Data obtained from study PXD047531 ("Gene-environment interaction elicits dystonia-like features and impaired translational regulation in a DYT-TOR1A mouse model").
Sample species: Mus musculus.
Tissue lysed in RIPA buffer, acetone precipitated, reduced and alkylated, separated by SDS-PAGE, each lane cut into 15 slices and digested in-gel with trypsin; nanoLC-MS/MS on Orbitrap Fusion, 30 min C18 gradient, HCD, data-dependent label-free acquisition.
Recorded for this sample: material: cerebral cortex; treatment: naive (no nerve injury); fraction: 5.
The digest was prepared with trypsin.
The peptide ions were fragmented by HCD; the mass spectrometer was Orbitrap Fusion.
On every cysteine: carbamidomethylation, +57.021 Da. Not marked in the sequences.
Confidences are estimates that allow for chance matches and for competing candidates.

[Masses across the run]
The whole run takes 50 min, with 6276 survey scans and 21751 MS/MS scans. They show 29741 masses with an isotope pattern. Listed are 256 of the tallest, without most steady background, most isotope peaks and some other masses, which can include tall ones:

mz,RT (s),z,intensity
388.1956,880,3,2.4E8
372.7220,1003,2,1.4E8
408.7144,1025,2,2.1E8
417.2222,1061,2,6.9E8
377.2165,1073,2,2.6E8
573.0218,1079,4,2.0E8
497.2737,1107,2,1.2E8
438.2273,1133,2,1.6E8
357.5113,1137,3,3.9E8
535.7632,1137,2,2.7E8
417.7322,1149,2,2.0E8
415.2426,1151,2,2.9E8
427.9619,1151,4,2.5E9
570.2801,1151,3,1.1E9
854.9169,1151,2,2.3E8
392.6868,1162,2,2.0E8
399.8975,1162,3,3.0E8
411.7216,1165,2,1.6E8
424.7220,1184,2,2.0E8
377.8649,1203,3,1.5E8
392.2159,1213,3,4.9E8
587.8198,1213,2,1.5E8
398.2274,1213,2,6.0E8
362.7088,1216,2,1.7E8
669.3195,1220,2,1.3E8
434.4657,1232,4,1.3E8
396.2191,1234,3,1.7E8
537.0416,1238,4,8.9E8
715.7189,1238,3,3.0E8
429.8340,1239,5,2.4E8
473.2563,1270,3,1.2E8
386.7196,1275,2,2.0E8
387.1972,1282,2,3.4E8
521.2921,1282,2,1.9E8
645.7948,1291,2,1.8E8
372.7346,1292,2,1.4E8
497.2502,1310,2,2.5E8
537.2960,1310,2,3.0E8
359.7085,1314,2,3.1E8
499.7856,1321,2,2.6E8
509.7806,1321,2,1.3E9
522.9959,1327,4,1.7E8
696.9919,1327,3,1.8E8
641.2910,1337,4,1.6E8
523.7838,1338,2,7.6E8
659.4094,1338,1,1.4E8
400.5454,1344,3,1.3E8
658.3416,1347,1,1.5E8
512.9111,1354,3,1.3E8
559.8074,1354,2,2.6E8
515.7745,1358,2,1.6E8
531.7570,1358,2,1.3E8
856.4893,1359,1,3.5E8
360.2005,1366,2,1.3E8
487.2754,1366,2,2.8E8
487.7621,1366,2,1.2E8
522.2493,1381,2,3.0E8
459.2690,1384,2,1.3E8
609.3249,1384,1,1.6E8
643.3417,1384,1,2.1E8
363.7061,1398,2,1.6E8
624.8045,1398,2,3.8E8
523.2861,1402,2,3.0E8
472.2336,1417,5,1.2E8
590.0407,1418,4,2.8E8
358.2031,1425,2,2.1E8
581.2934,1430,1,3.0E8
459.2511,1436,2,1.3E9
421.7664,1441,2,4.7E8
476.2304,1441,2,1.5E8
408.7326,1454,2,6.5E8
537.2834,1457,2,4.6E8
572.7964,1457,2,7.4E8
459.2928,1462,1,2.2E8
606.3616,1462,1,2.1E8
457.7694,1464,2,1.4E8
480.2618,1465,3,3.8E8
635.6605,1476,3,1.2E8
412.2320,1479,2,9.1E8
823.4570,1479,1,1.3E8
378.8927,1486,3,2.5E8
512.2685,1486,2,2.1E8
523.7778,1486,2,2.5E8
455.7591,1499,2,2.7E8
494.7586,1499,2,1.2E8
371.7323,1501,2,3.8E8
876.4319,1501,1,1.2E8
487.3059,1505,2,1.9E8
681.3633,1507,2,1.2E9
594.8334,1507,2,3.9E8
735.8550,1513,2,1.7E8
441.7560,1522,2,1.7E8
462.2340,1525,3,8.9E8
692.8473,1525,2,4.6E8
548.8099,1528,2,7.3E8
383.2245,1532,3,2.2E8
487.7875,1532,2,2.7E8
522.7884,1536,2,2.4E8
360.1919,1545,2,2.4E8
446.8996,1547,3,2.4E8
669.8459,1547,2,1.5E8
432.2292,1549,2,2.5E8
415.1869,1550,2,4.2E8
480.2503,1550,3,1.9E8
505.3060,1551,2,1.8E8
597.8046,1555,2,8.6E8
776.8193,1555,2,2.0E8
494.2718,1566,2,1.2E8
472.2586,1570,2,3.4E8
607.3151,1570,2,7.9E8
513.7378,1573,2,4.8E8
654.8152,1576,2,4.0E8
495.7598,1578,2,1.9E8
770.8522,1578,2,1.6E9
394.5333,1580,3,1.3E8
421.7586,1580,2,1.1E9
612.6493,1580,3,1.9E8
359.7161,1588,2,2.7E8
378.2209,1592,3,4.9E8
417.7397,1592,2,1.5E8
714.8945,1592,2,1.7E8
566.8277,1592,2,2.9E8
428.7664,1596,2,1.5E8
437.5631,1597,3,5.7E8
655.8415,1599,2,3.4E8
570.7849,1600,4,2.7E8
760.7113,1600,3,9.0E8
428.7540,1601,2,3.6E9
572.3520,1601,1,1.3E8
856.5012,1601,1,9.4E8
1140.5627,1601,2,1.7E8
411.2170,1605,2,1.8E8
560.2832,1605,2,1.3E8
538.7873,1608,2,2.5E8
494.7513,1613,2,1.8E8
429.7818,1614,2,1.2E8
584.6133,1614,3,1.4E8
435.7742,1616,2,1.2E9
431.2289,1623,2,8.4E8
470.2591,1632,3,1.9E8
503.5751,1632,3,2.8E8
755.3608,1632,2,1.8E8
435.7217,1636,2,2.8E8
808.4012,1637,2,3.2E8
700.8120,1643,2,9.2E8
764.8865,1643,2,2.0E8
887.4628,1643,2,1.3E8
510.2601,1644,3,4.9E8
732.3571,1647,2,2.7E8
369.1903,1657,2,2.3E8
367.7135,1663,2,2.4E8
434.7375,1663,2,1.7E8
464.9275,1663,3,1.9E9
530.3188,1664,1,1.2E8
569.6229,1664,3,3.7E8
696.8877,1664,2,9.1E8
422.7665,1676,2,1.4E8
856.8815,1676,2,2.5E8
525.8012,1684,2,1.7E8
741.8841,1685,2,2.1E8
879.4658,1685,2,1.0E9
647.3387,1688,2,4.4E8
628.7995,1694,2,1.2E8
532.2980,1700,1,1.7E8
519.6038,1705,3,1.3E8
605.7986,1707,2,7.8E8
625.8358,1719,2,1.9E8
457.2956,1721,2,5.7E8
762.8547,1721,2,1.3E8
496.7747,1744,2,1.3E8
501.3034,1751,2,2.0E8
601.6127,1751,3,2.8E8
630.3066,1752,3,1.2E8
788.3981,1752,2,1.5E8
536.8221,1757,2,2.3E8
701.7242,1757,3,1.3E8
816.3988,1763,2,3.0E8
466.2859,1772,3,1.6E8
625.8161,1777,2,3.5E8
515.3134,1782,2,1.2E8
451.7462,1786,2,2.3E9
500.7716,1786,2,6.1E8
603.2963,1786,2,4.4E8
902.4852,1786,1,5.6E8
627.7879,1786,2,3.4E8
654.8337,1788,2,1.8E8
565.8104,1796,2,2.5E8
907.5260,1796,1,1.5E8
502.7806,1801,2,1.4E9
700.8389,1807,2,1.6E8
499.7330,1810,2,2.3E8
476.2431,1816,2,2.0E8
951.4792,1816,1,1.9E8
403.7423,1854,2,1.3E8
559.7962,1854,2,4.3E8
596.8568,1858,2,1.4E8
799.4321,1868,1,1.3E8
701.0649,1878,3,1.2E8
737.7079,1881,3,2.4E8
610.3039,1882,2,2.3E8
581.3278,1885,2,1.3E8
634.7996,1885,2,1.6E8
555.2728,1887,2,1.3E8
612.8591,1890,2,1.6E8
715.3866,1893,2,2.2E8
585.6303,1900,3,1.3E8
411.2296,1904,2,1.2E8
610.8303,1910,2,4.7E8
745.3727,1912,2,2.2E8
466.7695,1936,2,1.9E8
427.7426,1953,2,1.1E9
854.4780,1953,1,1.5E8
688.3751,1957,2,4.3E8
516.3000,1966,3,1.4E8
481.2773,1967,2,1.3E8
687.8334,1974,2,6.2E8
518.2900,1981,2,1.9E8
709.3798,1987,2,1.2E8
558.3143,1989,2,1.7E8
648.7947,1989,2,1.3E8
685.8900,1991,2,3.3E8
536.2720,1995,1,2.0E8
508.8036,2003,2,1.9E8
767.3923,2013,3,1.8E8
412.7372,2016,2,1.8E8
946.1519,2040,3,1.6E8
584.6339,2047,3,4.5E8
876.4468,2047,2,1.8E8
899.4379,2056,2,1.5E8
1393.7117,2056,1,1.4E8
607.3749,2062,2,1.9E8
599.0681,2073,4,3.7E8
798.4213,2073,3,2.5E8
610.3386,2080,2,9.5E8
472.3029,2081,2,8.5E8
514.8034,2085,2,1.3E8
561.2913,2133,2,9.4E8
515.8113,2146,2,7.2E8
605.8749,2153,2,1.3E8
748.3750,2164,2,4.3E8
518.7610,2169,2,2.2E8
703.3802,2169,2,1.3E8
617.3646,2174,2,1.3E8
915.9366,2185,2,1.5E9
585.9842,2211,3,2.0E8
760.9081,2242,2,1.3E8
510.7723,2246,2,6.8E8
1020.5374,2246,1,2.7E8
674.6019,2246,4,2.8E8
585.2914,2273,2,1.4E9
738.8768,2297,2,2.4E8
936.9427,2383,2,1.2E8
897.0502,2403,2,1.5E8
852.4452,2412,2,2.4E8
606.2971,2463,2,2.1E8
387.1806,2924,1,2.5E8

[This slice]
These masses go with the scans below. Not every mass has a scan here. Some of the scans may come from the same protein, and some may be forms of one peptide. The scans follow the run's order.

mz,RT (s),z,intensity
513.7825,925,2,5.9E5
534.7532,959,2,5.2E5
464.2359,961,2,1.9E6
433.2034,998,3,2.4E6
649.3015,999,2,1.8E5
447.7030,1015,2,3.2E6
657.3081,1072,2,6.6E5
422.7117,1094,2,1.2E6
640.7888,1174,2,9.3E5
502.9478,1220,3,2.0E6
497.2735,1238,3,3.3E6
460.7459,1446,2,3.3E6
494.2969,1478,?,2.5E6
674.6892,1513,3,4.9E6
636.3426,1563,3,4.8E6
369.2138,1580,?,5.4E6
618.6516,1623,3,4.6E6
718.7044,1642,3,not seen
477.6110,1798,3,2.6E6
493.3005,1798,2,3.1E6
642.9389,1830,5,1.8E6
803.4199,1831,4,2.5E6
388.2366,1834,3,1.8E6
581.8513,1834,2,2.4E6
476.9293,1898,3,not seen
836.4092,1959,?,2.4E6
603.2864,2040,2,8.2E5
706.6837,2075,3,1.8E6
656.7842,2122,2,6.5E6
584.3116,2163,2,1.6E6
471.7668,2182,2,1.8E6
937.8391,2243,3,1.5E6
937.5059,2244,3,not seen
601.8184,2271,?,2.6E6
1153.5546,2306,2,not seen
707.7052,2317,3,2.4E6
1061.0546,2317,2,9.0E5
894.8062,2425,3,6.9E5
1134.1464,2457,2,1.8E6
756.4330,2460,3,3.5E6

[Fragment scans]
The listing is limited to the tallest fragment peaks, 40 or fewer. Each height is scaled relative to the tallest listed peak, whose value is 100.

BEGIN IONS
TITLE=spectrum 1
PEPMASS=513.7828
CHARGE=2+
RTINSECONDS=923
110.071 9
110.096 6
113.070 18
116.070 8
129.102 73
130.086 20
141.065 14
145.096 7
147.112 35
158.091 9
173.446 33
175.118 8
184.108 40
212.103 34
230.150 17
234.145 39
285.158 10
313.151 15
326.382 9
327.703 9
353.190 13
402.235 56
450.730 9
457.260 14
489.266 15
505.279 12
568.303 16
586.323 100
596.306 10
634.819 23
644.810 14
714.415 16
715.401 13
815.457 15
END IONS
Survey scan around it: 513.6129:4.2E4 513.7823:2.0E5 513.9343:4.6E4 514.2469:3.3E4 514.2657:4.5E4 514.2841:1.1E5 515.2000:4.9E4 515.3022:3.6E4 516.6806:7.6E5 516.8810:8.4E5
Assignment: [Delta:H(2)C(2)]-NATKPSPASK
Confidence: 90%
Runners-up: none close
Fragment annotation: 586.323 y6, 129.102 y1-H2O, 402.235 y4, 184.108 a2, 234.145 y2, 147.112 y1, 212.103 b2, 130.086 y1-NH3, 113.070 a1, 230.150 int. TK, 714.415 y7, 568.303 y6-H2O, 815.457 y8, 313.151 b3, 489.266 y5, 141.065 b1, 285.158 a3

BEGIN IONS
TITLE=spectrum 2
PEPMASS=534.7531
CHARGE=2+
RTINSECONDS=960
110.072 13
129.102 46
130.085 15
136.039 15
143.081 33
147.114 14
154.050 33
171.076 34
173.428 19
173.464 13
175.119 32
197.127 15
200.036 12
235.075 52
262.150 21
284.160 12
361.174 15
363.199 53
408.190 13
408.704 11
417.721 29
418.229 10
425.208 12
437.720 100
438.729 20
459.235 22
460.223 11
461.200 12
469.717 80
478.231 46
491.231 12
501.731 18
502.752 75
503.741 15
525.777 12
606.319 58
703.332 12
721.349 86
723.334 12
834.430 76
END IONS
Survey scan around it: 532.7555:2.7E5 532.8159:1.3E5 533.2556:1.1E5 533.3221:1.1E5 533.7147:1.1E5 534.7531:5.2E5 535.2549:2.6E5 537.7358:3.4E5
Assignment: SM[Oxidation]LDKDTSR
Confidence: 99%
Runners-up: none close
Fragment annotation: 721.349 y6, 834.430 y7, 502.752 precursor-CH4SO++, 606.319 y5, 363.199 y3, 235.075 b2, 478.231 y4, 171.076 b2-CH4SO, 175.119 y1, 417.721 y7++, 459.235 y8-CH4SO++, 262.150 y2, 361.174 y6++, 703.332 y6-H2O, 284.160 b3-CH4SO, 491.231 y8++, 461.200 y4-NH3, 460.223 y4-H2O

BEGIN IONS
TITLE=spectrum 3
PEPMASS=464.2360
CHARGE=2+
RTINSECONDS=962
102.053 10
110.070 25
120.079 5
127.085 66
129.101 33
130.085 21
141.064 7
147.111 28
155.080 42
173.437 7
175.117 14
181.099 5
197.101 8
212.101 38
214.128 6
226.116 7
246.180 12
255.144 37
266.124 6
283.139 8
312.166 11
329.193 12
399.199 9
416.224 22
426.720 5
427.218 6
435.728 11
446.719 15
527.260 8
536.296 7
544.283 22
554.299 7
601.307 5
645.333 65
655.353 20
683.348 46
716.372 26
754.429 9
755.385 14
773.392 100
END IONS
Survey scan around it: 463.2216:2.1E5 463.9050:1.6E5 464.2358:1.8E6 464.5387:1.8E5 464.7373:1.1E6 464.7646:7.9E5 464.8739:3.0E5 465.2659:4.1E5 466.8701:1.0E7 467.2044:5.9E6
Assignment: GPGATQSGPR
Confidence: 99%
Runners-up: none close
Fragment annotation: 773.392 y8, 127.085 a2, 645.333 y6, 155.080 b2, 212.101 b3, 255.144 y2-NH3, 716.372 y7, 416.224 y4, 544.283 y5, 175.117 y1, 755.385 y8-H2O, 329.193 y3, 312.166 y3-NH3, 435.728 y9++, 399.199 y4-NH3, 283.139 b4, 527.260 y5-NH3, 226.116 int. PGA, 427.218 y9-NH3++, 426.720 y9-H2O++

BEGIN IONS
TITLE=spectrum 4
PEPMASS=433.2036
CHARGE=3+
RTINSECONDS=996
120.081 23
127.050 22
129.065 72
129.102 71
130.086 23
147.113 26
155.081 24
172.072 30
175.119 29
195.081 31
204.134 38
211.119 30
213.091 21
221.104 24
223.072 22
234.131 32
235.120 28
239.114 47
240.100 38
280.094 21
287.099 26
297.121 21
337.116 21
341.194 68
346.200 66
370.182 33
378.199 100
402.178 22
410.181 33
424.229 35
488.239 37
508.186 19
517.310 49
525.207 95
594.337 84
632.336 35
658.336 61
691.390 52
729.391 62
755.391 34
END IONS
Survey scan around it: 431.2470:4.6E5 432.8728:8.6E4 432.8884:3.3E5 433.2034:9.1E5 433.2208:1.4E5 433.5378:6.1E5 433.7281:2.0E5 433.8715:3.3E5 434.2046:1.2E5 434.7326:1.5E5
Assignment: QQGGGDPGLM[Oxidation]HGK
Confidence: 90%
Runners-up: none close
Fragment annotation: 378.199 y7++, 525.207 b6-H2O, 594.337 y6-CH4SO, 129.102 y1-H2O, 341.194 y3, 346.200 y7-CH4SO++, 658.336 y6, 691.390 y7-CH4SO, 239.114 b2-H2O, 240.100 b2-NH3, 204.134 y2, 424.229 y4-CH4SO, 755.391 y7, 410.181 b5-H2O, 172.072 int. GGG, 287.099 int. GGGD, 147.113 y1, 130.086 y1-NH3, 297.121 b3-NH3

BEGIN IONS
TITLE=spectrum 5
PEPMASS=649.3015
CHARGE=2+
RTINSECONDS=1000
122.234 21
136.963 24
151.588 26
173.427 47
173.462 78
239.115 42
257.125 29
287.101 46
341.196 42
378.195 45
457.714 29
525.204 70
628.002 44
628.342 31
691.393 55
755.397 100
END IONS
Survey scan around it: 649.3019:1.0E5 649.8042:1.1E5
Same neutral mass as scan 4, in a different charge state and at about the same time. Shared peaks include scan 4's y3, y7 and y7++.
Assignment: QQGGGDPGLM[Oxidation]HGK
Confidence: 90%
Runners-up: none close
Fragment annotation: 755.397 y7, 525.204 b6-H2O, 691.393 y7-CH4SO, 287.101 int. GGGD, 378.195 y7++, 341.196 y3, 239.115 b2-H2O, 257.125 b2

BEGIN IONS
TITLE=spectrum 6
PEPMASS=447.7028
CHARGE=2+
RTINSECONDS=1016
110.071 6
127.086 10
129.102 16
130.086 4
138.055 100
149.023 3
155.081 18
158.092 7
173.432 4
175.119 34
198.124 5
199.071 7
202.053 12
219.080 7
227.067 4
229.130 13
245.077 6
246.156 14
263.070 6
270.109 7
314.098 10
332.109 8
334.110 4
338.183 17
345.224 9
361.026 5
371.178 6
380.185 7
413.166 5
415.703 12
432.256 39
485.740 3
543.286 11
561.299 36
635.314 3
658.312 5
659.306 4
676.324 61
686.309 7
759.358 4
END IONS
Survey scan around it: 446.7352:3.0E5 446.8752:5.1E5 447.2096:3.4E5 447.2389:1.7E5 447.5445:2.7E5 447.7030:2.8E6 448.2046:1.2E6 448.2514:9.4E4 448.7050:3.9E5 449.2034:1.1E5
Assignment: AM[Oxidation]DESVAR
Confidence: 99%
Runners-up: none close
Fragment annotation: 676.324 y6, 432.256 y4, 561.299 y5, 175.119 y1, 155.081 b2-CH4SO, 246.156 y2, 229.130 y2-NH3, 415.703 precursor-CH4SO++, 543.286 y5-H2O, 314.098 int. DES-H2O, 345.224 y3, 332.109 int. DES, 270.109 b3-CH4SO, 219.080 b2, 158.092 y1-NH3, 245.077 int. DE, 263.070 int. M[Oxidation]D, 658.312 y6-H2O, 759.358 y7-CH4SO, 227.067 int. DE-H2O, 334.110 b3

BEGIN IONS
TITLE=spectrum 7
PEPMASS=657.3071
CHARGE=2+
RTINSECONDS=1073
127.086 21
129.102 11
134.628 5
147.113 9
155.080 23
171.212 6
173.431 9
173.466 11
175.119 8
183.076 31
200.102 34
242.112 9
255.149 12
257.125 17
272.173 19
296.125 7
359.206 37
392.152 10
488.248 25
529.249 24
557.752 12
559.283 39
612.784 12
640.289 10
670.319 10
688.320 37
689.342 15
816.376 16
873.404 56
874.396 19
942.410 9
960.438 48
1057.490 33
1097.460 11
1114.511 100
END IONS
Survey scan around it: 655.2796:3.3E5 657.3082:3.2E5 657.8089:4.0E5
Assignment: AQGPSGQEAESPR
Confidence: 99%
Runners-up: none close
Fragment annotation: 1114.511 y11, 873.404 y8, 960.438 y9, 559.283 y5, 688.320 y6, 359.206 y3, 200.102 b2, 1057.490 y10, 183.076 b2-NH3, 488.248 y4, 529.249 y10++, 155.080 int. GP, 127.086 int. GP-CO, 272.173 y2, 257.125 b3, 816.376 y7, 557.752 y11++, 612.784 y12-H2O++, 255.149 y2-NH3, 670.319 y6-H2O, 242.112 int. GPS, 175.119 y1

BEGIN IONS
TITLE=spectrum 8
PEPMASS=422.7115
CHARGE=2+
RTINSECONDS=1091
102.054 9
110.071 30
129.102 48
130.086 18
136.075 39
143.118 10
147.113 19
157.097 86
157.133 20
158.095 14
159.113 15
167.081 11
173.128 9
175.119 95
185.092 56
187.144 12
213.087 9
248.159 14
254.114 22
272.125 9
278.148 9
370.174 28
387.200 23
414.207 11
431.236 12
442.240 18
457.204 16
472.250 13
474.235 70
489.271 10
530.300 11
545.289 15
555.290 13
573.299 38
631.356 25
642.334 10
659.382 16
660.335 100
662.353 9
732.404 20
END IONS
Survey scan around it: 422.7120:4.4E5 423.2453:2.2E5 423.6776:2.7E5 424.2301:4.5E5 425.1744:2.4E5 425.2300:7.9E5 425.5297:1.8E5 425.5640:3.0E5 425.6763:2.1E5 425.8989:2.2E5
Assignment: SPSVSPDR
Confidence: 99%
Runners-up: none close
Fragment annotation: 660.335 y6, 175.119 y1, 157.097 a2, 474.235 y4, 185.092 b2, 573.299 y5, 370.174 y3-NH3, 387.200 y3, 254.114 b3-H2O, 457.204 y4-NH3, 158.095 y1-NH3, 555.290 y5-H2O, 167.081 b2-H2O, 272.125 b3, 213.087 int. PD, 278.148 y5-H2O++

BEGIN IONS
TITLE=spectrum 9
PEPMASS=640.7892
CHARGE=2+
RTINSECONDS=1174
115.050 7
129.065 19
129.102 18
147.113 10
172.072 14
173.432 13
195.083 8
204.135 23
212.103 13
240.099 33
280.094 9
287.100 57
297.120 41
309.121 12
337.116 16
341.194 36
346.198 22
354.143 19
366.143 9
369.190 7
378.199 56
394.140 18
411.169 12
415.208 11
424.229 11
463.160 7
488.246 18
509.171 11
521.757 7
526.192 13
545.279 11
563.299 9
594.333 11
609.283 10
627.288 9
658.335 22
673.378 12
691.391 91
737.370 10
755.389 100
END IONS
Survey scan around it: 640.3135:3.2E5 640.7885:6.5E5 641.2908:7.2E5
Relative to scan 5, this peptide measures about 17.02 Da lighter. Shared peaks include that scan's y3, y7 and y7++. Shifted by that mass: that scan's b2 to 240.099.
Assignment: [Gln->pyro-Glu]-QQGGGDPGLM[Oxidation]HGK
Confidence: 99%
Runners-up: none close
Fragment annotation: 755.389 y7, 691.391 y7-CH4SO, 287.100 int. GGGD, 378.199 y7++, 297.120 b3, 341.194 y3, 240.099 b2, 204.135 y2, 346.198 y7-CH4SO++, 658.335 y6, 354.143 b4, 394.140 b5-NH3, 129.102 y1-H2O, 337.116 b4-NH3, 172.072 int. GGG, 212.103 a2, 526.192 b6, 424.229 y4-CH4SO, 609.283 int. PGLM[Oxidation]HG, 147.113 y1, 280.094 b3-NH3, 115.050 int. GG

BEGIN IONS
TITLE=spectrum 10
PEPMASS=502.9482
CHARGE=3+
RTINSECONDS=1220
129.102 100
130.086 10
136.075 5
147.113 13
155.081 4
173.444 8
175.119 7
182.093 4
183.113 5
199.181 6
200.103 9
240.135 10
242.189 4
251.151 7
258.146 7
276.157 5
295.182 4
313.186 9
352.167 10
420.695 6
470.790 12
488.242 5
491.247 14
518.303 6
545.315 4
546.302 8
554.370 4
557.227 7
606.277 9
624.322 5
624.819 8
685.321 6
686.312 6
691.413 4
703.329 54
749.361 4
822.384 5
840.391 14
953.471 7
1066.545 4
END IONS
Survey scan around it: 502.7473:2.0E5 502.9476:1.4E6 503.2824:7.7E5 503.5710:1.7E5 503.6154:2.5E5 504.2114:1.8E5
Assignment: IKQAILHPDTNEK
Confidence: 99%
Runners-up: none close
Fragment annotation: 129.102 y1-H2O, 703.329 y6, 840.391 y7, 491.247 y4, 147.113 y1, 130.086 y1-NH3, 352.167 y6++, 606.277 y5, 313.186 int. QAI, 200.103 int. QA, 624.819 y11-NH3++, 557.227 int. PDTNE, 251.151 int. LH, 953.471 y8, 258.146 y2-H2O, 685.321 y6-H2O, 420.695 y7++, 686.312 y6-NH3, 822.384 y7-H2O, 276.157 y2, 624.322 y11-H2O++, 242.189 b2, 1066.545 y9, 554.370 b5

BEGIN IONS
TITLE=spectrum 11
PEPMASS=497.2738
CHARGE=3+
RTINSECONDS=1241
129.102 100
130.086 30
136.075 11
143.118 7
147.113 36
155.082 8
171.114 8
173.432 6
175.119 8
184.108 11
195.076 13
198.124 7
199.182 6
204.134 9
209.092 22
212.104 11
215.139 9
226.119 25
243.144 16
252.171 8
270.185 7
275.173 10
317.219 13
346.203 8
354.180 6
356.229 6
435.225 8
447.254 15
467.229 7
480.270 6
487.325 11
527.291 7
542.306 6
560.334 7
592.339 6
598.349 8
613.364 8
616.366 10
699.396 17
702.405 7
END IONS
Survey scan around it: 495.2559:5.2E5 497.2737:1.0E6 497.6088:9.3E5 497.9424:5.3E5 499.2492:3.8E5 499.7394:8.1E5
Assignment: NKLENKM[Oxidation]EGIGLK
Confidence: 99%
Runners-up: none close
Fragment annotation: 129.102 y1-H2O, 147.113 y1, 130.086 y1-NH3, 226.119 b2-NH3, 243.144 b2, 317.219 y3, 487.325 y5, 616.366 y6, 598.349 y6-H2O, 356.229 b3

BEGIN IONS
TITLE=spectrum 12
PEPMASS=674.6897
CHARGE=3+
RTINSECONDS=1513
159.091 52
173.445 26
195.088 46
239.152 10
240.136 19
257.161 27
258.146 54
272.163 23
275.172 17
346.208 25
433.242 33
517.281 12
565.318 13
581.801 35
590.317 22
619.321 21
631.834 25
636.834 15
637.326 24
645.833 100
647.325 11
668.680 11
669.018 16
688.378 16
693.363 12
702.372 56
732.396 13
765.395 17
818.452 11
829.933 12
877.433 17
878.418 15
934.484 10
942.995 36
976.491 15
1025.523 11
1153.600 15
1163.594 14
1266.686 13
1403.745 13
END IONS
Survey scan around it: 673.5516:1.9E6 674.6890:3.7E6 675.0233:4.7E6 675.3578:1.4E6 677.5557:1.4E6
Assignment: HGTLRPGVTNEQLWSAQK
Confidence: 99%
Runners-up: none close
Fragment annotation: 645.833 b12++, 702.372 b13++, 258.146 y2-NH3, 159.091 imm W, 195.088 b2, 942.995 y17++, 581.801 b11++, 433.242 y4, 257.161 y2-H2O, 346.208 y3, 637.326 b12-NH3++, 272.163 int. GTL, 619.321 y5, 275.172 y2, 669.018 precursor-NH3+++, 636.834 b12-H2O++, 1403.745 b13, 565.318 b5, 732.396 y6, 693.363 b13-H2O++, 517.281 b10++, 829.933 b15-H2O++, 668.680 precursor-H2O+++, 934.484 y17-NH3++

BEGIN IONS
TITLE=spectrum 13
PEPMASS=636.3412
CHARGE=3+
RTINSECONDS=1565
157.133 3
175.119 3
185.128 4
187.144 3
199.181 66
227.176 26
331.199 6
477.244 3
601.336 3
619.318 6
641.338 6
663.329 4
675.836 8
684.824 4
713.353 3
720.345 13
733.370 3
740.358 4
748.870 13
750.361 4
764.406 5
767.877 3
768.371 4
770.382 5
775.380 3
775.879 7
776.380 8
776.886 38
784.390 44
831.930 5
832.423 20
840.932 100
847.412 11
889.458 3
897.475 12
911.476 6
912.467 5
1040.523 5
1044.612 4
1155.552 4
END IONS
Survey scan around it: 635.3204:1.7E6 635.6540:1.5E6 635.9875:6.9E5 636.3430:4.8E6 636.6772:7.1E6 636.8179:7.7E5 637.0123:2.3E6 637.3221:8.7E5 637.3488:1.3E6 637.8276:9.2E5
Assignment: LILAANRDEFYNRPSK
Confidence: 99%
Runners-up: none close
Fragment annotation: 840.932 y14++, 199.181 a2, 784.390 y13++, 227.176 b2, 832.423 y14-NH3++, 748.870 y12++, 897.475 y15++, 776.380 y13-NH3++ isotope, 775.879 y13-NH3++, 331.199 y3, 911.476 y7, 1040.523 y8, 831.930 y14-H2O++, 764.406 y6, 740.358 y12-NH3++, 185.128 int. LA, 1155.552 y9, 157.133 int. LA-CO, 713.353 y11++, 775.380 y13-H2O++

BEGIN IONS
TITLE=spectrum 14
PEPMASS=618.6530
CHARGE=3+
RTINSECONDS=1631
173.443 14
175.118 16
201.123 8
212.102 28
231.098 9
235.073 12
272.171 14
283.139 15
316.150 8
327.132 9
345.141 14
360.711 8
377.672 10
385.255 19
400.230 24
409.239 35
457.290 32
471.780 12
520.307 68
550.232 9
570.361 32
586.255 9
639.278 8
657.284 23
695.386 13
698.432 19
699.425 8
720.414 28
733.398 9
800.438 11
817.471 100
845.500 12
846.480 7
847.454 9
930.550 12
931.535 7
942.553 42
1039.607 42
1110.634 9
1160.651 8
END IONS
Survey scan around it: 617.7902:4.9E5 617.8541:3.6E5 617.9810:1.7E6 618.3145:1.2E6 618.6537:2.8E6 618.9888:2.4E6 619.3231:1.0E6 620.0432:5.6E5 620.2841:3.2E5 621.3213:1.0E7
Assignment: SAPNASTDAPPFQLGKPR
Confidence: 99%
Runners-up: none close
Fragment annotation: 520.307 y9++, 1039.607 y9, 942.553 y8, 457.290 y4, 698.432 y6, 175.118 y1, 283.139 int. APN, 272.171 y2, 471.780 y8++, 845.500 y7, 1110.634 y10

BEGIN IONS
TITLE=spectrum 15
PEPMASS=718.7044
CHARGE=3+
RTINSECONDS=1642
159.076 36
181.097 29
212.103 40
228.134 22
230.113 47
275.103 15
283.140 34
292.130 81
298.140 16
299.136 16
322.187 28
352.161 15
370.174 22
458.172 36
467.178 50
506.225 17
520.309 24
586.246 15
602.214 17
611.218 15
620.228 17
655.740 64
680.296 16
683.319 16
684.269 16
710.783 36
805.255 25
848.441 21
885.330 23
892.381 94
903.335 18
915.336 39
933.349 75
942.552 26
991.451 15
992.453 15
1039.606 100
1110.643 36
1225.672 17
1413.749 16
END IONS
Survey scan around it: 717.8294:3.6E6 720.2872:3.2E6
Relative to scan 14, this peptide measures about 300.15 Da heavier. The peaks in common include scan 14's y8, y9, y9++ and y10.
Assignment: SAAASAPNASTDAPPFQLGKPR
Confidence: 90%
Runners-up: none close
Fragment annotation: 1039.606 y9, 230.113 b3, 212.103 b3-H2O, 1110.643 y10, 159.076 b2, 283.140 b4-H2O, 942.552 y8, 520.309 y9++, 370.174 b5-H2O, 848.441 y16++, 1225.672 y11, 1413.749 y13, 586.246 int. PNASTD

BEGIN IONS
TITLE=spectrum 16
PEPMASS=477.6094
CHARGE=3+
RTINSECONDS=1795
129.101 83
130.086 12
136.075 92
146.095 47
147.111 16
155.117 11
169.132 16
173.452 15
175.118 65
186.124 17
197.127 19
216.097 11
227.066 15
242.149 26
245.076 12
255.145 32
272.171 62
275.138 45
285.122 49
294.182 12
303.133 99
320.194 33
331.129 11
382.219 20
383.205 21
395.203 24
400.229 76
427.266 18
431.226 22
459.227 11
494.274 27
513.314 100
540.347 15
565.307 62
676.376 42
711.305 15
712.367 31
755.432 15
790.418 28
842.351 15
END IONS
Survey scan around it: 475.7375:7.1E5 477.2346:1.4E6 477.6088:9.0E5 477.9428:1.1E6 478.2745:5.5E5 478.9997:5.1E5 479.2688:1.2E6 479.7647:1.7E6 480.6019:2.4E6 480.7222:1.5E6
Assignment: GKLGALTNYLQPR
Confidence: 99%
Runners-up: none close
Fragment annotation: 513.314 y4, 136.075 imm Y, 400.229 y3, 175.118 y1, 272.171 y2, 676.376 y5, 255.145 y2-NH3, 790.418 y6, 242.149 int. LQ, 383.205 y3-NH3, 382.219 y3-H2O, 427.266 b5, 186.124 b2, 755.432 b8, 540.347 b6, 216.097 int. TN

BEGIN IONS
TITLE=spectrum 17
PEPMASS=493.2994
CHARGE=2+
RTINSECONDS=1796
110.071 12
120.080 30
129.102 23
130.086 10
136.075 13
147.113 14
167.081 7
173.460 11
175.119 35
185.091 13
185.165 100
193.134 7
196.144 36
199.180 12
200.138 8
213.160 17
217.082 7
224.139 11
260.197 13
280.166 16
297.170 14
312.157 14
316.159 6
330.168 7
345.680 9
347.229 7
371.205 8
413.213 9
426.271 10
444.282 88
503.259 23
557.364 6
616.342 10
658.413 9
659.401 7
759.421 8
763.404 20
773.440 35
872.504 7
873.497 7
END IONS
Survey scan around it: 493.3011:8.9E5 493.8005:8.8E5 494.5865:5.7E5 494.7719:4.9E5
Assignment: LVDTLPSIK
Confidence: 99%
Runners-up: none close
Fragment annotation: 185.165 a2, 444.282 y4, 773.440 y7, 129.102 y1-H2O, 213.160 b2, 312.157 int. DTL-H2O, 147.113 y1, 260.197 y2, 185.091 int. PS, 130.086 y1-NH3, 426.271 y4-H2O, 658.413 y6, 217.082 int. DT, 347.229 y3, 872.504 y8, 167.081 int. PS-H2O, 330.168 int. DTL, 557.364 y5

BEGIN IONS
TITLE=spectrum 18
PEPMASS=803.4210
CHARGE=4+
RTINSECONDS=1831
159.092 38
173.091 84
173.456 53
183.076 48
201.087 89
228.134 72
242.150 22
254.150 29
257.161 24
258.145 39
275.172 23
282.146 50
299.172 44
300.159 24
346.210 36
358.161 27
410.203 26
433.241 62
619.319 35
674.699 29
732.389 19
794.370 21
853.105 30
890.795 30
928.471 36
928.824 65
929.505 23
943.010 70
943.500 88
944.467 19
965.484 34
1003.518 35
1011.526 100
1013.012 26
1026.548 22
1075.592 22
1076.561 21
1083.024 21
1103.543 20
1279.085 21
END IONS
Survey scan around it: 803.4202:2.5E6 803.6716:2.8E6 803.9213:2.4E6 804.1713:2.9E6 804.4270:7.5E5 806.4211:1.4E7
Compared with scan 12, this peptide measures about 1188.61 Da heavier. Shared peaks include scan 12's y2, y3, y4, y5 and y17++.
Assignment: EAVQLLEDYKHGTLRPGVTNEQLWSAQK
Confidence: 90%
Runners-up: none close
Fragment annotation: 1011.526 y18++, 201.087 b2, 173.091 a2, 228.134 int. VQ, 943.010 y17++, 433.241 y4, 282.146 b3-H2O, 183.076 b2-H2O, 299.172 int. AVQ, 258.145 y2-NH3, 159.092 imm W, 928.471 y24+++, 346.210 y3, 619.319 y5, 890.795 y23+++, 853.105 y22+++, 674.699 y18+++, 254.150 int. PGV, 358.161 int. LED, 410.203 b4-H2O, 300.159 b3, 257.161 y2-H2O, 275.172 y2, 1075.592 y19++, 242.150 int. QL, 1103.543 y9

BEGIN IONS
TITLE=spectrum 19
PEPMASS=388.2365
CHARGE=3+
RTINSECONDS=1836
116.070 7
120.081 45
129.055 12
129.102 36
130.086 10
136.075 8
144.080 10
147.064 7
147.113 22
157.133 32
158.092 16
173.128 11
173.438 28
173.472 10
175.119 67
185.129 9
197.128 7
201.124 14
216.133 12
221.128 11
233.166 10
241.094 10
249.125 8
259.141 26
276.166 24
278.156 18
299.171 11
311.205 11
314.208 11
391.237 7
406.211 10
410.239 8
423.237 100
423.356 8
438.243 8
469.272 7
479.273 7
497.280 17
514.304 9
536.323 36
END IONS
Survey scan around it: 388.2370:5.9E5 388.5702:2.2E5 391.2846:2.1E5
Assignment: SKLANILFTR
Confidence: 95%
Runners-up: none close
Fragment annotation: 423.237 y3, 175.119 y1, 120.081 imm F, 536.323 y4, 157.133 int. LA-CO, 259.141 y2-NH3, 276.166 y2, 497.280 b5-NH3, 158.092 y1-NH3, 216.133 b2, 299.171 int. LAN, 311.205 b3-H2O, 221.128 int. FT-CO, 406.211 y3-NH3, 514.304 b5, 185.129 int. LA, 249.125 int. FT

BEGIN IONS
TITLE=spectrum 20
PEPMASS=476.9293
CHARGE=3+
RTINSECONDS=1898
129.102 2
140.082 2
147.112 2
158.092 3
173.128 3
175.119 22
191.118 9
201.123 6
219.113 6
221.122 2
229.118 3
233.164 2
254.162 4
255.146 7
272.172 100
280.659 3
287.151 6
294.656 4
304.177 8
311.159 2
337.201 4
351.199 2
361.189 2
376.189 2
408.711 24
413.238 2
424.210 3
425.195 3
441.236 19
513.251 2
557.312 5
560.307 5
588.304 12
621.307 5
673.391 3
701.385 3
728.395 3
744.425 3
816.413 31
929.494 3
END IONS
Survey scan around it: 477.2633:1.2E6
Assignment: FRHFLDIIDPR
Confidence: 99%
Runners-up: none close
Fragment annotation: 272.172 y2, 816.413 b6, 408.711 b6++, 175.119 y1, 441.236 b3, 588.304 b4, 304.177 b2, 255.146 y2-NH3, 287.151 b2-NH3, 201.123 int. LD-CO, 560.307 a4, 294.656 b4++, 254.162 y2-H2O, 673.391 a5, 701.385 b5, 929.494 b7, 728.395 y6, 229.118 int. LD, 424.210 b3-NH3, 158.092 y1-NH3, 413.238 a3, 221.122 b3++, 351.199 b5++, 376.189 int. FLD

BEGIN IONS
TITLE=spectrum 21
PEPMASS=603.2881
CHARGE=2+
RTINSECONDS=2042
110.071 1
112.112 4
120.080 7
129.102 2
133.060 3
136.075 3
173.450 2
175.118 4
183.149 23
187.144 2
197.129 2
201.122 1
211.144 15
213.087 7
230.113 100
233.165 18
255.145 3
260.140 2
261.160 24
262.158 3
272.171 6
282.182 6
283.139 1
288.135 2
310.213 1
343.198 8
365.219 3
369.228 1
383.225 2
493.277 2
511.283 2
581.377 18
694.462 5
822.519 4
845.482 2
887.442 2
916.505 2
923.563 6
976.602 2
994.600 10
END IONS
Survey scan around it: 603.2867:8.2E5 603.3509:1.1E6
Assignment: [Delta:H(2)C(2)]-ALGM[Oxidation]DMTTAPR
Confidence: 15%
Runners-up: [Delta:H(2)C(2)]-ALGMDM[Oxidation]TTAPR (prob. 15%)
Localization is not certain.
Fragment annotation (first sequence): 183.149 a2, 211.144 b2, 272.171 y2, 175.118 y1, 255.145 y2-NH3

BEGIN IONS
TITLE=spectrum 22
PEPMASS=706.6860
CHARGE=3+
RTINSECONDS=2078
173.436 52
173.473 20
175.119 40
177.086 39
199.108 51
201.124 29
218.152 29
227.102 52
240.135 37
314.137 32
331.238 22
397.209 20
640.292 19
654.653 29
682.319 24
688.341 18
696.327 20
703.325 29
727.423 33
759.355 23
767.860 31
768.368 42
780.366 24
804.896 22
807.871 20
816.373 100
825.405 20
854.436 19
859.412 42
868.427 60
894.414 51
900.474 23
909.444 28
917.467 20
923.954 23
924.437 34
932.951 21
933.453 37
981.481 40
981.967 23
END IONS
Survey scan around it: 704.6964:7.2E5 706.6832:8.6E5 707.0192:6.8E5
Assignment: GVPESLASGEGAGAGLPALDLAK with a calcium ion in place of two protons (+37.947 Da); the site is not settled
Confidence: 40%
Runners-up: none close
Fragment annotation: 868.427 y19++, 859.412 y19-H2O++, 768.368 y17++, 981.481 y21++, 933.453 y20++ isotope, 924.437 y20-NH3++, 727.423 y7, 314.137 int. PES, 654.653 y21+++, 201.124 y2-NH3, 218.152 y2, 923.954 y20-H2O++, 759.355 y17-H2O++, 331.238 y3, 932.951 y20++, 397.209 int. PALD

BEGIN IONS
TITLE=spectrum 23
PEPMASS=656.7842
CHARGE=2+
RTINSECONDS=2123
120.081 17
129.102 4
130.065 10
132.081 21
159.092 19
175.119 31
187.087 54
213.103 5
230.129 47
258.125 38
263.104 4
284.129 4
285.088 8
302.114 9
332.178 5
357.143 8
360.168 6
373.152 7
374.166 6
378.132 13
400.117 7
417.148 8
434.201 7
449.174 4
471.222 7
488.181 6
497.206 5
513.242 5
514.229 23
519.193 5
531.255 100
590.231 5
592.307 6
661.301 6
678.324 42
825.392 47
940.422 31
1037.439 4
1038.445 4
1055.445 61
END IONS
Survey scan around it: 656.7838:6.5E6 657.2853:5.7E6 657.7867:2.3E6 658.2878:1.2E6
Assignment: AWDDFFPGSDR
Confidence: 99%
Runners-up: none close
Fragment annotation: 531.255 y5, 1055.445 y9, 230.129 a2, 825.392 y7, 678.324 y6, 258.125 b2, 175.119 y1, 940.422 y8, 514.229 y5-NH3, 159.092 imm W, 120.081 imm F, 378.132 int. DDF, 302.114 int. WD, 357.143 int. PGSD, 434.201 y4, 373.152 b3, 488.181 b4, 661.301 y6-NH3, 513.242 y5-H2O, 263.104 int. DF, 1038.445 y9-H2O isotope, 1037.439 y9-H2O

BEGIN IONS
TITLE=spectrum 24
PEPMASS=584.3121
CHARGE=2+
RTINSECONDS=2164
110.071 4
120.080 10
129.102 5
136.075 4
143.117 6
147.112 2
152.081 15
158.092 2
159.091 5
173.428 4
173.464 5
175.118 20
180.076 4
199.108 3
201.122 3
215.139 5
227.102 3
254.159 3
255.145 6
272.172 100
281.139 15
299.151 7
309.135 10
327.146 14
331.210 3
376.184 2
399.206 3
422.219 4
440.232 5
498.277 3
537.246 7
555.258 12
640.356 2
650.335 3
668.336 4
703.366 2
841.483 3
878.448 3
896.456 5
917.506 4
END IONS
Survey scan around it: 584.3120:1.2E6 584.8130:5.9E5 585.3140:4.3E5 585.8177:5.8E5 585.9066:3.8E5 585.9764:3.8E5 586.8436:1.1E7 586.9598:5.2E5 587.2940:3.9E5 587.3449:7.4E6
Relative to scan 20, the neutral mass is about 261.16 Da lighter. Recurring here: that scan's y1 and y2. Shifted by that mass: scan 20's b3 to 180.076 (b1 here), b4 to 327.146 (b2 here), b5 to 440.232 (b3 here), b6 to 555.258 (b4 here), b7 to 668.336 (b5 here).
Assignment: [Acetyl]-HFLDIIDPR
Confidence: 85%
Runners-up: none close
Fragment annotation: 272.172 y2, 175.118 y1, 152.081 a1, 327.146 b2, 555.258 b4, 309.135 b2-H2O, 120.080 imm F, 537.246 b4-H2O, 299.151 a2, 255.145 y2-NH3, 896.456 b7, 440.232 b3, 422.219 b3-H2O, 180.076 b1, 668.336 b5, 110.071 imm H, 841.483 y7, 650.335 b5-H2O, 878.448 b7-H2O, 158.092 y1-NH3

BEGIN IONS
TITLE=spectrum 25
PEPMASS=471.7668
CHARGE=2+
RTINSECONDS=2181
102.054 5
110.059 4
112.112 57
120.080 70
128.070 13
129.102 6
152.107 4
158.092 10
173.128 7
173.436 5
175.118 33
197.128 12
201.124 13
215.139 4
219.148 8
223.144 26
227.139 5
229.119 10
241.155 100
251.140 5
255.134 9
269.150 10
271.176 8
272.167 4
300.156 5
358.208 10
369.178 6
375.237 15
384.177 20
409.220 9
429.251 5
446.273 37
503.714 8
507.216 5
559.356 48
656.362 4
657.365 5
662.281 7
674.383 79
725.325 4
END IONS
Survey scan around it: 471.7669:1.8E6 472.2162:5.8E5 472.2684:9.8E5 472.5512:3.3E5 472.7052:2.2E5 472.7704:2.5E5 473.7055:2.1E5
Assignment: [Delta:H(2)C(2)]-ELDLASLR
Confidence: 85%
Runners-up: none close
Fragment annotation: 241.155 a2, 674.383 y6, 559.356 y5, 446.273 y4, 175.118 y1, 384.177 b3, 375.237 y3, 128.070 a1, 201.124 int. SL, 269.150 b2, 358.208 y3-NH3, 229.119 int. LD, 158.092 y1-NH3, 271.176 y2-NH3, 173.128 int. SL-CO, 429.251 y4-NH3, 102.054 imm E, 300.156 int. DLA, 251.140 b2-H2O

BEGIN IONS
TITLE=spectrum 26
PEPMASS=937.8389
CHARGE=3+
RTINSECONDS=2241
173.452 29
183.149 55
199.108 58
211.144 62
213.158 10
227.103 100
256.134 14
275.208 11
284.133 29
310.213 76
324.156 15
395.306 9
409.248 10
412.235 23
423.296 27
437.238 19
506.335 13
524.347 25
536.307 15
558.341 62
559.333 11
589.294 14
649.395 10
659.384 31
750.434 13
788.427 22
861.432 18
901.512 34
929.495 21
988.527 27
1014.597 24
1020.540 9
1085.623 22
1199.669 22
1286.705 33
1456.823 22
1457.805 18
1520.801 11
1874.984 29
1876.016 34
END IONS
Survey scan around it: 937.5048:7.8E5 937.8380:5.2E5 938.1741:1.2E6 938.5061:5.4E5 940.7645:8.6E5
Assignment: GEPEPIVLTPGTYGLSNALLETPWKK as its M+1 isotope
Confidence: 90%
Runners-up: none close
Fragment annotation: 310.213 int. PIV, 558.341 y4, 901.512 y7, 1286.705 y11, 659.384 y5, 1874.984 y17, 988.527 y18++, 423.296 int. PIVL, 1014.597 y8, 412.235 int. PWK, 1085.623 y9, 1199.669 y10, 788.427 y6, 1456.823 y13, 929.495 y17-NH3++, 437.238 int. PEPI, 536.307 int. PEPIV, 324.156 int. PEP, 589.294 int. PGTYGL, 256.134 a3, 275.208 y2

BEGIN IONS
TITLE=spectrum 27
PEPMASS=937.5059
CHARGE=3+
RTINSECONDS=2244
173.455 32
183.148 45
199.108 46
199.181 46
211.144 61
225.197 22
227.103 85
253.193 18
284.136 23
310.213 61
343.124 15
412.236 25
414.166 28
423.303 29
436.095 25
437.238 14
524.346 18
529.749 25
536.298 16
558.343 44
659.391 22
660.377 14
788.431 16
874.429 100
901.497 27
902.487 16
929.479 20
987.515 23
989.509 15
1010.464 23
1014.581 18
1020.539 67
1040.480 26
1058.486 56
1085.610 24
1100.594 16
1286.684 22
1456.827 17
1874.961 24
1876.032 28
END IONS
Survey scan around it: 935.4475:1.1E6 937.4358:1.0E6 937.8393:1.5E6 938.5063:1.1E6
Assignment: GEPEPIVLTPGTYGLSNALLETPWKK
Confidence: 60%
Runners-up: none close
Fragment annotation: 558.343 y4, 901.497 y7, 1085.610 y20-H2O++, 659.391 y5, 929.479 y17-NH3++, 1014.581 y8, 1456.827 y13, 788.431 y6

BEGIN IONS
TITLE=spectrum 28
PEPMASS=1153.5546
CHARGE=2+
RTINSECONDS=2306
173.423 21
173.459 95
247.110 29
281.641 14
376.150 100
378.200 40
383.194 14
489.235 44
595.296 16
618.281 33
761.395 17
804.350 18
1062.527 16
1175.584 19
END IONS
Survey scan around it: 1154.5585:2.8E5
Assignment: [Delta:H(2)C(2)]-YGELEEGIDVLDADGNLVGSSK
Confidence: 40%
Runners-up: none close
Fragment annotation: 376.150 b3, 489.235 b4, 378.200 y4, 618.281 b5, 247.110 b2, 1175.584 y12, 804.350 b7, 1062.527 y11

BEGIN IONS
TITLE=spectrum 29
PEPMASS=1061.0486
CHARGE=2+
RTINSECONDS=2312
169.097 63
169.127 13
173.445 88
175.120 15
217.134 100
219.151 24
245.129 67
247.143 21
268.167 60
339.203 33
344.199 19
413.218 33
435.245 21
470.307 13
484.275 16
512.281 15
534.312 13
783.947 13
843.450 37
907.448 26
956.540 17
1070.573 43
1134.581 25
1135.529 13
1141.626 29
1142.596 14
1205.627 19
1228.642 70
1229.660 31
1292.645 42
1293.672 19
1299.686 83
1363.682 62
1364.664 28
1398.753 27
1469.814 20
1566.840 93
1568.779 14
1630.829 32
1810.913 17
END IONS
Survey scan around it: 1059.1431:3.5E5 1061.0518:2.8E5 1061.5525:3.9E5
Assignment: FVPFPAVASANICNVVLM[Oxidation]R
Confidence: 99%
Runners-up: none close
Fragment annotation: 1566.840 y15-CH4SO, 1299.686 y12-CH4SO, 1363.682 y12, 268.167 int. PAV, 1292.645 y11, 843.450 y7-CH4SO, 339.203 int. PAVA, 413.218 int. PFPA, 1630.829 y15, 1141.626 y10-CH4SO, 1398.753 y13-CH4SO, 907.448 y7, 1134.581 y9, 219.151 a2, 435.245 y3, 247.143 b2, 1205.627 y10, 344.199 b3, 956.540 y8-CH4SO, 175.120 y1, 470.307 y4-CH4SO, 534.312 y4

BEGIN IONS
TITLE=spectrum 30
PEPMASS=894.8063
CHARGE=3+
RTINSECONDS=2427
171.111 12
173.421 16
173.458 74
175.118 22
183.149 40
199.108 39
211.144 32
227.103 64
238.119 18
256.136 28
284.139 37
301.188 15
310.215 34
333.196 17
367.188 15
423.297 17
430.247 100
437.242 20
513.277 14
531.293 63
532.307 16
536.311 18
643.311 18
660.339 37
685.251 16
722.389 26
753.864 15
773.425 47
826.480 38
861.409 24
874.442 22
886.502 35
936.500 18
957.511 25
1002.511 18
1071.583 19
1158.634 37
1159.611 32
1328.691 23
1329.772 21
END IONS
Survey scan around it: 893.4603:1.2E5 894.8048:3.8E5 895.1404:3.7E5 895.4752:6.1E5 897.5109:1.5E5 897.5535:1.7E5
Assignment: GEPEPIVLTPGTYGLSNALLETPWK
Confidence: 90%
Runners-up: none close
Fragment annotation: 430.247 y3, 531.293 y4, 773.425 y6, 660.339 y5, 1158.634 y10, 886.502 y7, 310.215 int. PIV, 437.242 int. PEPI, 1071.583 y9, 936.500 b9, 643.311 y5-NH3, 536.311 int. PEPIV, 423.297 int. PIVL, 333.196 y2, 513.277 y4-H2O

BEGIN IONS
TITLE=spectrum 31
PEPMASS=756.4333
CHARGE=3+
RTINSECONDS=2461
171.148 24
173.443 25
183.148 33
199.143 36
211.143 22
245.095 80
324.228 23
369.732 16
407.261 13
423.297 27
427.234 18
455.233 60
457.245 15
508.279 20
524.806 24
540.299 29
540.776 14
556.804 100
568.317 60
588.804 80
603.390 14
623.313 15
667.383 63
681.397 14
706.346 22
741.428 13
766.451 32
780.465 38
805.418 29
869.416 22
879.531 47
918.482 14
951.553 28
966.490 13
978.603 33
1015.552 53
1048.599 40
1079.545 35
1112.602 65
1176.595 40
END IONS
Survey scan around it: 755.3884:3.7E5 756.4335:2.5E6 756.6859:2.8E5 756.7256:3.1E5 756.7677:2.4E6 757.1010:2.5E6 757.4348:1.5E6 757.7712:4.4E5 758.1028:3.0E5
Assignment: VVLPM[Oxidation]PILVLPPIVMSM[Dioxidation]LEK
Confidence: 20%
Runners-up: VVLPM[Oxidation]PILVLPPIVM[Dioxidation]SMLEK (prob. 15%)
Localization is not certain.
Fragment annotation (first sequence): 588.804 y10++, 667.383 int. PM[Oxidation]PILV, 455.233 int. LPM[Oxidation]P, 568.317 int. PM[Oxidation]PIL, 879.531 b8, 1176.595 y10, 199.143 b2, 1079.545 y9, 978.603 b9, 766.451 b7, 423.297 int. PILV, 171.148 a2, 324.228 int. PIL, 869.416 y7, 457.245 int. VLPM[Oxidation], 407.261 int. VLPP

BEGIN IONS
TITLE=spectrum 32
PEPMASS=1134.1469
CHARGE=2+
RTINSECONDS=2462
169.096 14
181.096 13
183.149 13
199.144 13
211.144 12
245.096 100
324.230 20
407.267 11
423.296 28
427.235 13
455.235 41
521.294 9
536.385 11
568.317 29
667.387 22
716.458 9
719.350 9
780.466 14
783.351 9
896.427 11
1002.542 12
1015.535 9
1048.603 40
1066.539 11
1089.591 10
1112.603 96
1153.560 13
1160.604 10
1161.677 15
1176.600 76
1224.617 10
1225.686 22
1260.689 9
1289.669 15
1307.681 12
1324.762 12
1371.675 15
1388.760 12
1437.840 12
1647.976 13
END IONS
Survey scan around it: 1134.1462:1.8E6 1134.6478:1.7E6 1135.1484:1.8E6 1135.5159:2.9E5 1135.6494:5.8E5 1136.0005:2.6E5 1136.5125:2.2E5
Assignment: VVLPM[Oxidation]PILVLPPIVMSM[Dioxidation]LEK
Confidence: 15%
Runners-up: VVLPM[Oxidation]PILVLPPIVM[Dioxidation]SMLEK (prob. 15%)
Localization is not certain.
Fragment annotation (first sequence): 1176.600 y10, 1289.669 y11, 199.144 b2, 1388.760 y12

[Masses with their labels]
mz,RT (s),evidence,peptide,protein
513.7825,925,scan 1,[Delta:H(2)C(2)]-NATKPSPASK,Sfxn5
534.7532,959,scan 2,SM[Oxidation]LDKDTSR,Tango2
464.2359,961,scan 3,GPGATQSGPR,Bsn
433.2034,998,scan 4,QQGGGDPGLM[Oxidation]HGK,Rdh14
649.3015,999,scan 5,QQGGGDPGLM[Oxidation]HGK,Rdh14
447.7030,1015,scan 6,AM[Oxidation]DESVAR,Rdh14
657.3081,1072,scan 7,AQGPSGQEAESPR,Bsn
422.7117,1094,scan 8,SPSVSPDR,Bsn
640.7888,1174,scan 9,[Gln->pyro-Glu]-QQGGGDPGLM[Oxidation]HGK,Rdh14
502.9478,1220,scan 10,IKQAILHPDTNEK,Sfxn5
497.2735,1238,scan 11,NKLENKM[Oxidation]EGIGLK,Arl6ip5
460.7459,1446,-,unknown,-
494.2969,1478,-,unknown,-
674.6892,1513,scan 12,HGTLRPGVTNEQLWSAQK,Sfxn5
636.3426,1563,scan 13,LILAANRDEFYNRPSK,Tango2
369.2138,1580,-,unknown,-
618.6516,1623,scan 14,SAPNASTDAPPFQLGKPR,Sfxn5
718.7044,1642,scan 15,SAAASAPNASTDAPPFQLGKPR,Sfxn5
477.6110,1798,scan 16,GKLGALTNYLQPR,Tango2
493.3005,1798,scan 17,LVDTLPSIK,Ca5b
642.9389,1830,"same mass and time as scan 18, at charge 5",EAVQLLEDYKHGTLRPGVTNEQLWSAQK,Sfxn5
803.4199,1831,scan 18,EAVQLLEDYKHGTLRPGVTNEQLWSAQK,Sfxn5
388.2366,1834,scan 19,SKLANILFTR,Rdh14 (or a close relative)
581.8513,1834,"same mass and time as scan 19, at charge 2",SKLANILFTR,Rdh14 (or a close relative)
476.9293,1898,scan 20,FRHFLDIIDPR,Sfxn5
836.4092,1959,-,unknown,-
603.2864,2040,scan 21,[Delta:H(2)C(2)]-ALGM[Oxidation]DMTTAPR (only a guess),"Bsn, if the peptide is right"
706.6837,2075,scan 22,GVPESLASGEGAGAGLPALDLAK with a calcium ion in place of two protons (+37.947 Da) (unlocalised) (only a guess),"Ddah2, if the peptide is right"
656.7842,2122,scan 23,AWDDFFPGSDR,Arl6ip5
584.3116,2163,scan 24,[Acetyl]-HFLDIIDPR,Sfxn5
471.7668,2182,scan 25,[Delta:H(2)C(2)]-ELDLASLR,Rdh14
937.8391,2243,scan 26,GEPEPIVLTPGTYGLSNALLETPWKK as its M+1 isotope,Tango2
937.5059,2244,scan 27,GEPEPIVLTPGTYGLSNALLETPWKK (uncertain),"Tango2, if the peptide is right"
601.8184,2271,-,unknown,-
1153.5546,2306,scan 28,[Delta:H(2)C(2)]-YGELEEGIDVLDADGNLVGSSK (only a guess),"Sfxn5, if the peptide is right"
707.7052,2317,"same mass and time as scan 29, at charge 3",FVPFPAVASANICNVVLM[Oxidation]R,Sfxn5
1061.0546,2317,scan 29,FVPFPAVASANICNVVLM[Oxidation]R,Sfxn5
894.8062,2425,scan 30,GEPEPIVLTPGTYGLSNALLETPWK,Tango2
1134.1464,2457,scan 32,VVLPM[Oxidation]PILVLPPIVMSM[Dioxidation]LEK (only a guess),"Sfxn5, if the peptide is right"
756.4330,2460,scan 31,VVLPM[Oxidation]PILVLPPIVMSM[Dioxidation]LEK (only a guess),"Sfxn5, if the peptide is right"

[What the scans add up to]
- Scans 1, 10, 12, 14, 15, 18, 20, 24 and 29: 9 peptides of Sideroflexin-5 (Sfxn5, Q925N0). These scans cover residues 12-33, 43-53, 64-104, 155-164 and 204-222 of its 342 residues. Scans 28, 31 and 32 may belong here too.
- Scans 2, 13, 16, 26 and 30: 5 peptides of Transport and Golgi organization 2 homolog (Tango2, P54797). These scans cover residues 20-35, 68-80, 141-166 and 256-264 of its 276 residues. Scan 27 may belong here too.
- Scans 3, 7 and 8: 3 peptides of Protein bassoon (Bsn, O88737). These scans cover residues 111-123, 138-145 and 266-275 of its 3942 residues. Scan 21 may belong here too.
- Scans 4, 5, 6, 9, 19 and 25: 4 peptides of Retinol dehydrogenase 14 (Rdh14, Q9ERI6). These scans cover residues 33-45, 111-118, 218-227 and 313-320 of its 334 residues. 1 of the peptides could also come from a close relative.
- Scans 11 and 23: 2 peptides of PRA1 family protein 3 (Arl6ip5, Q8R5J9). These scans cover residues 10-20 and 146-158 of its 188 residues.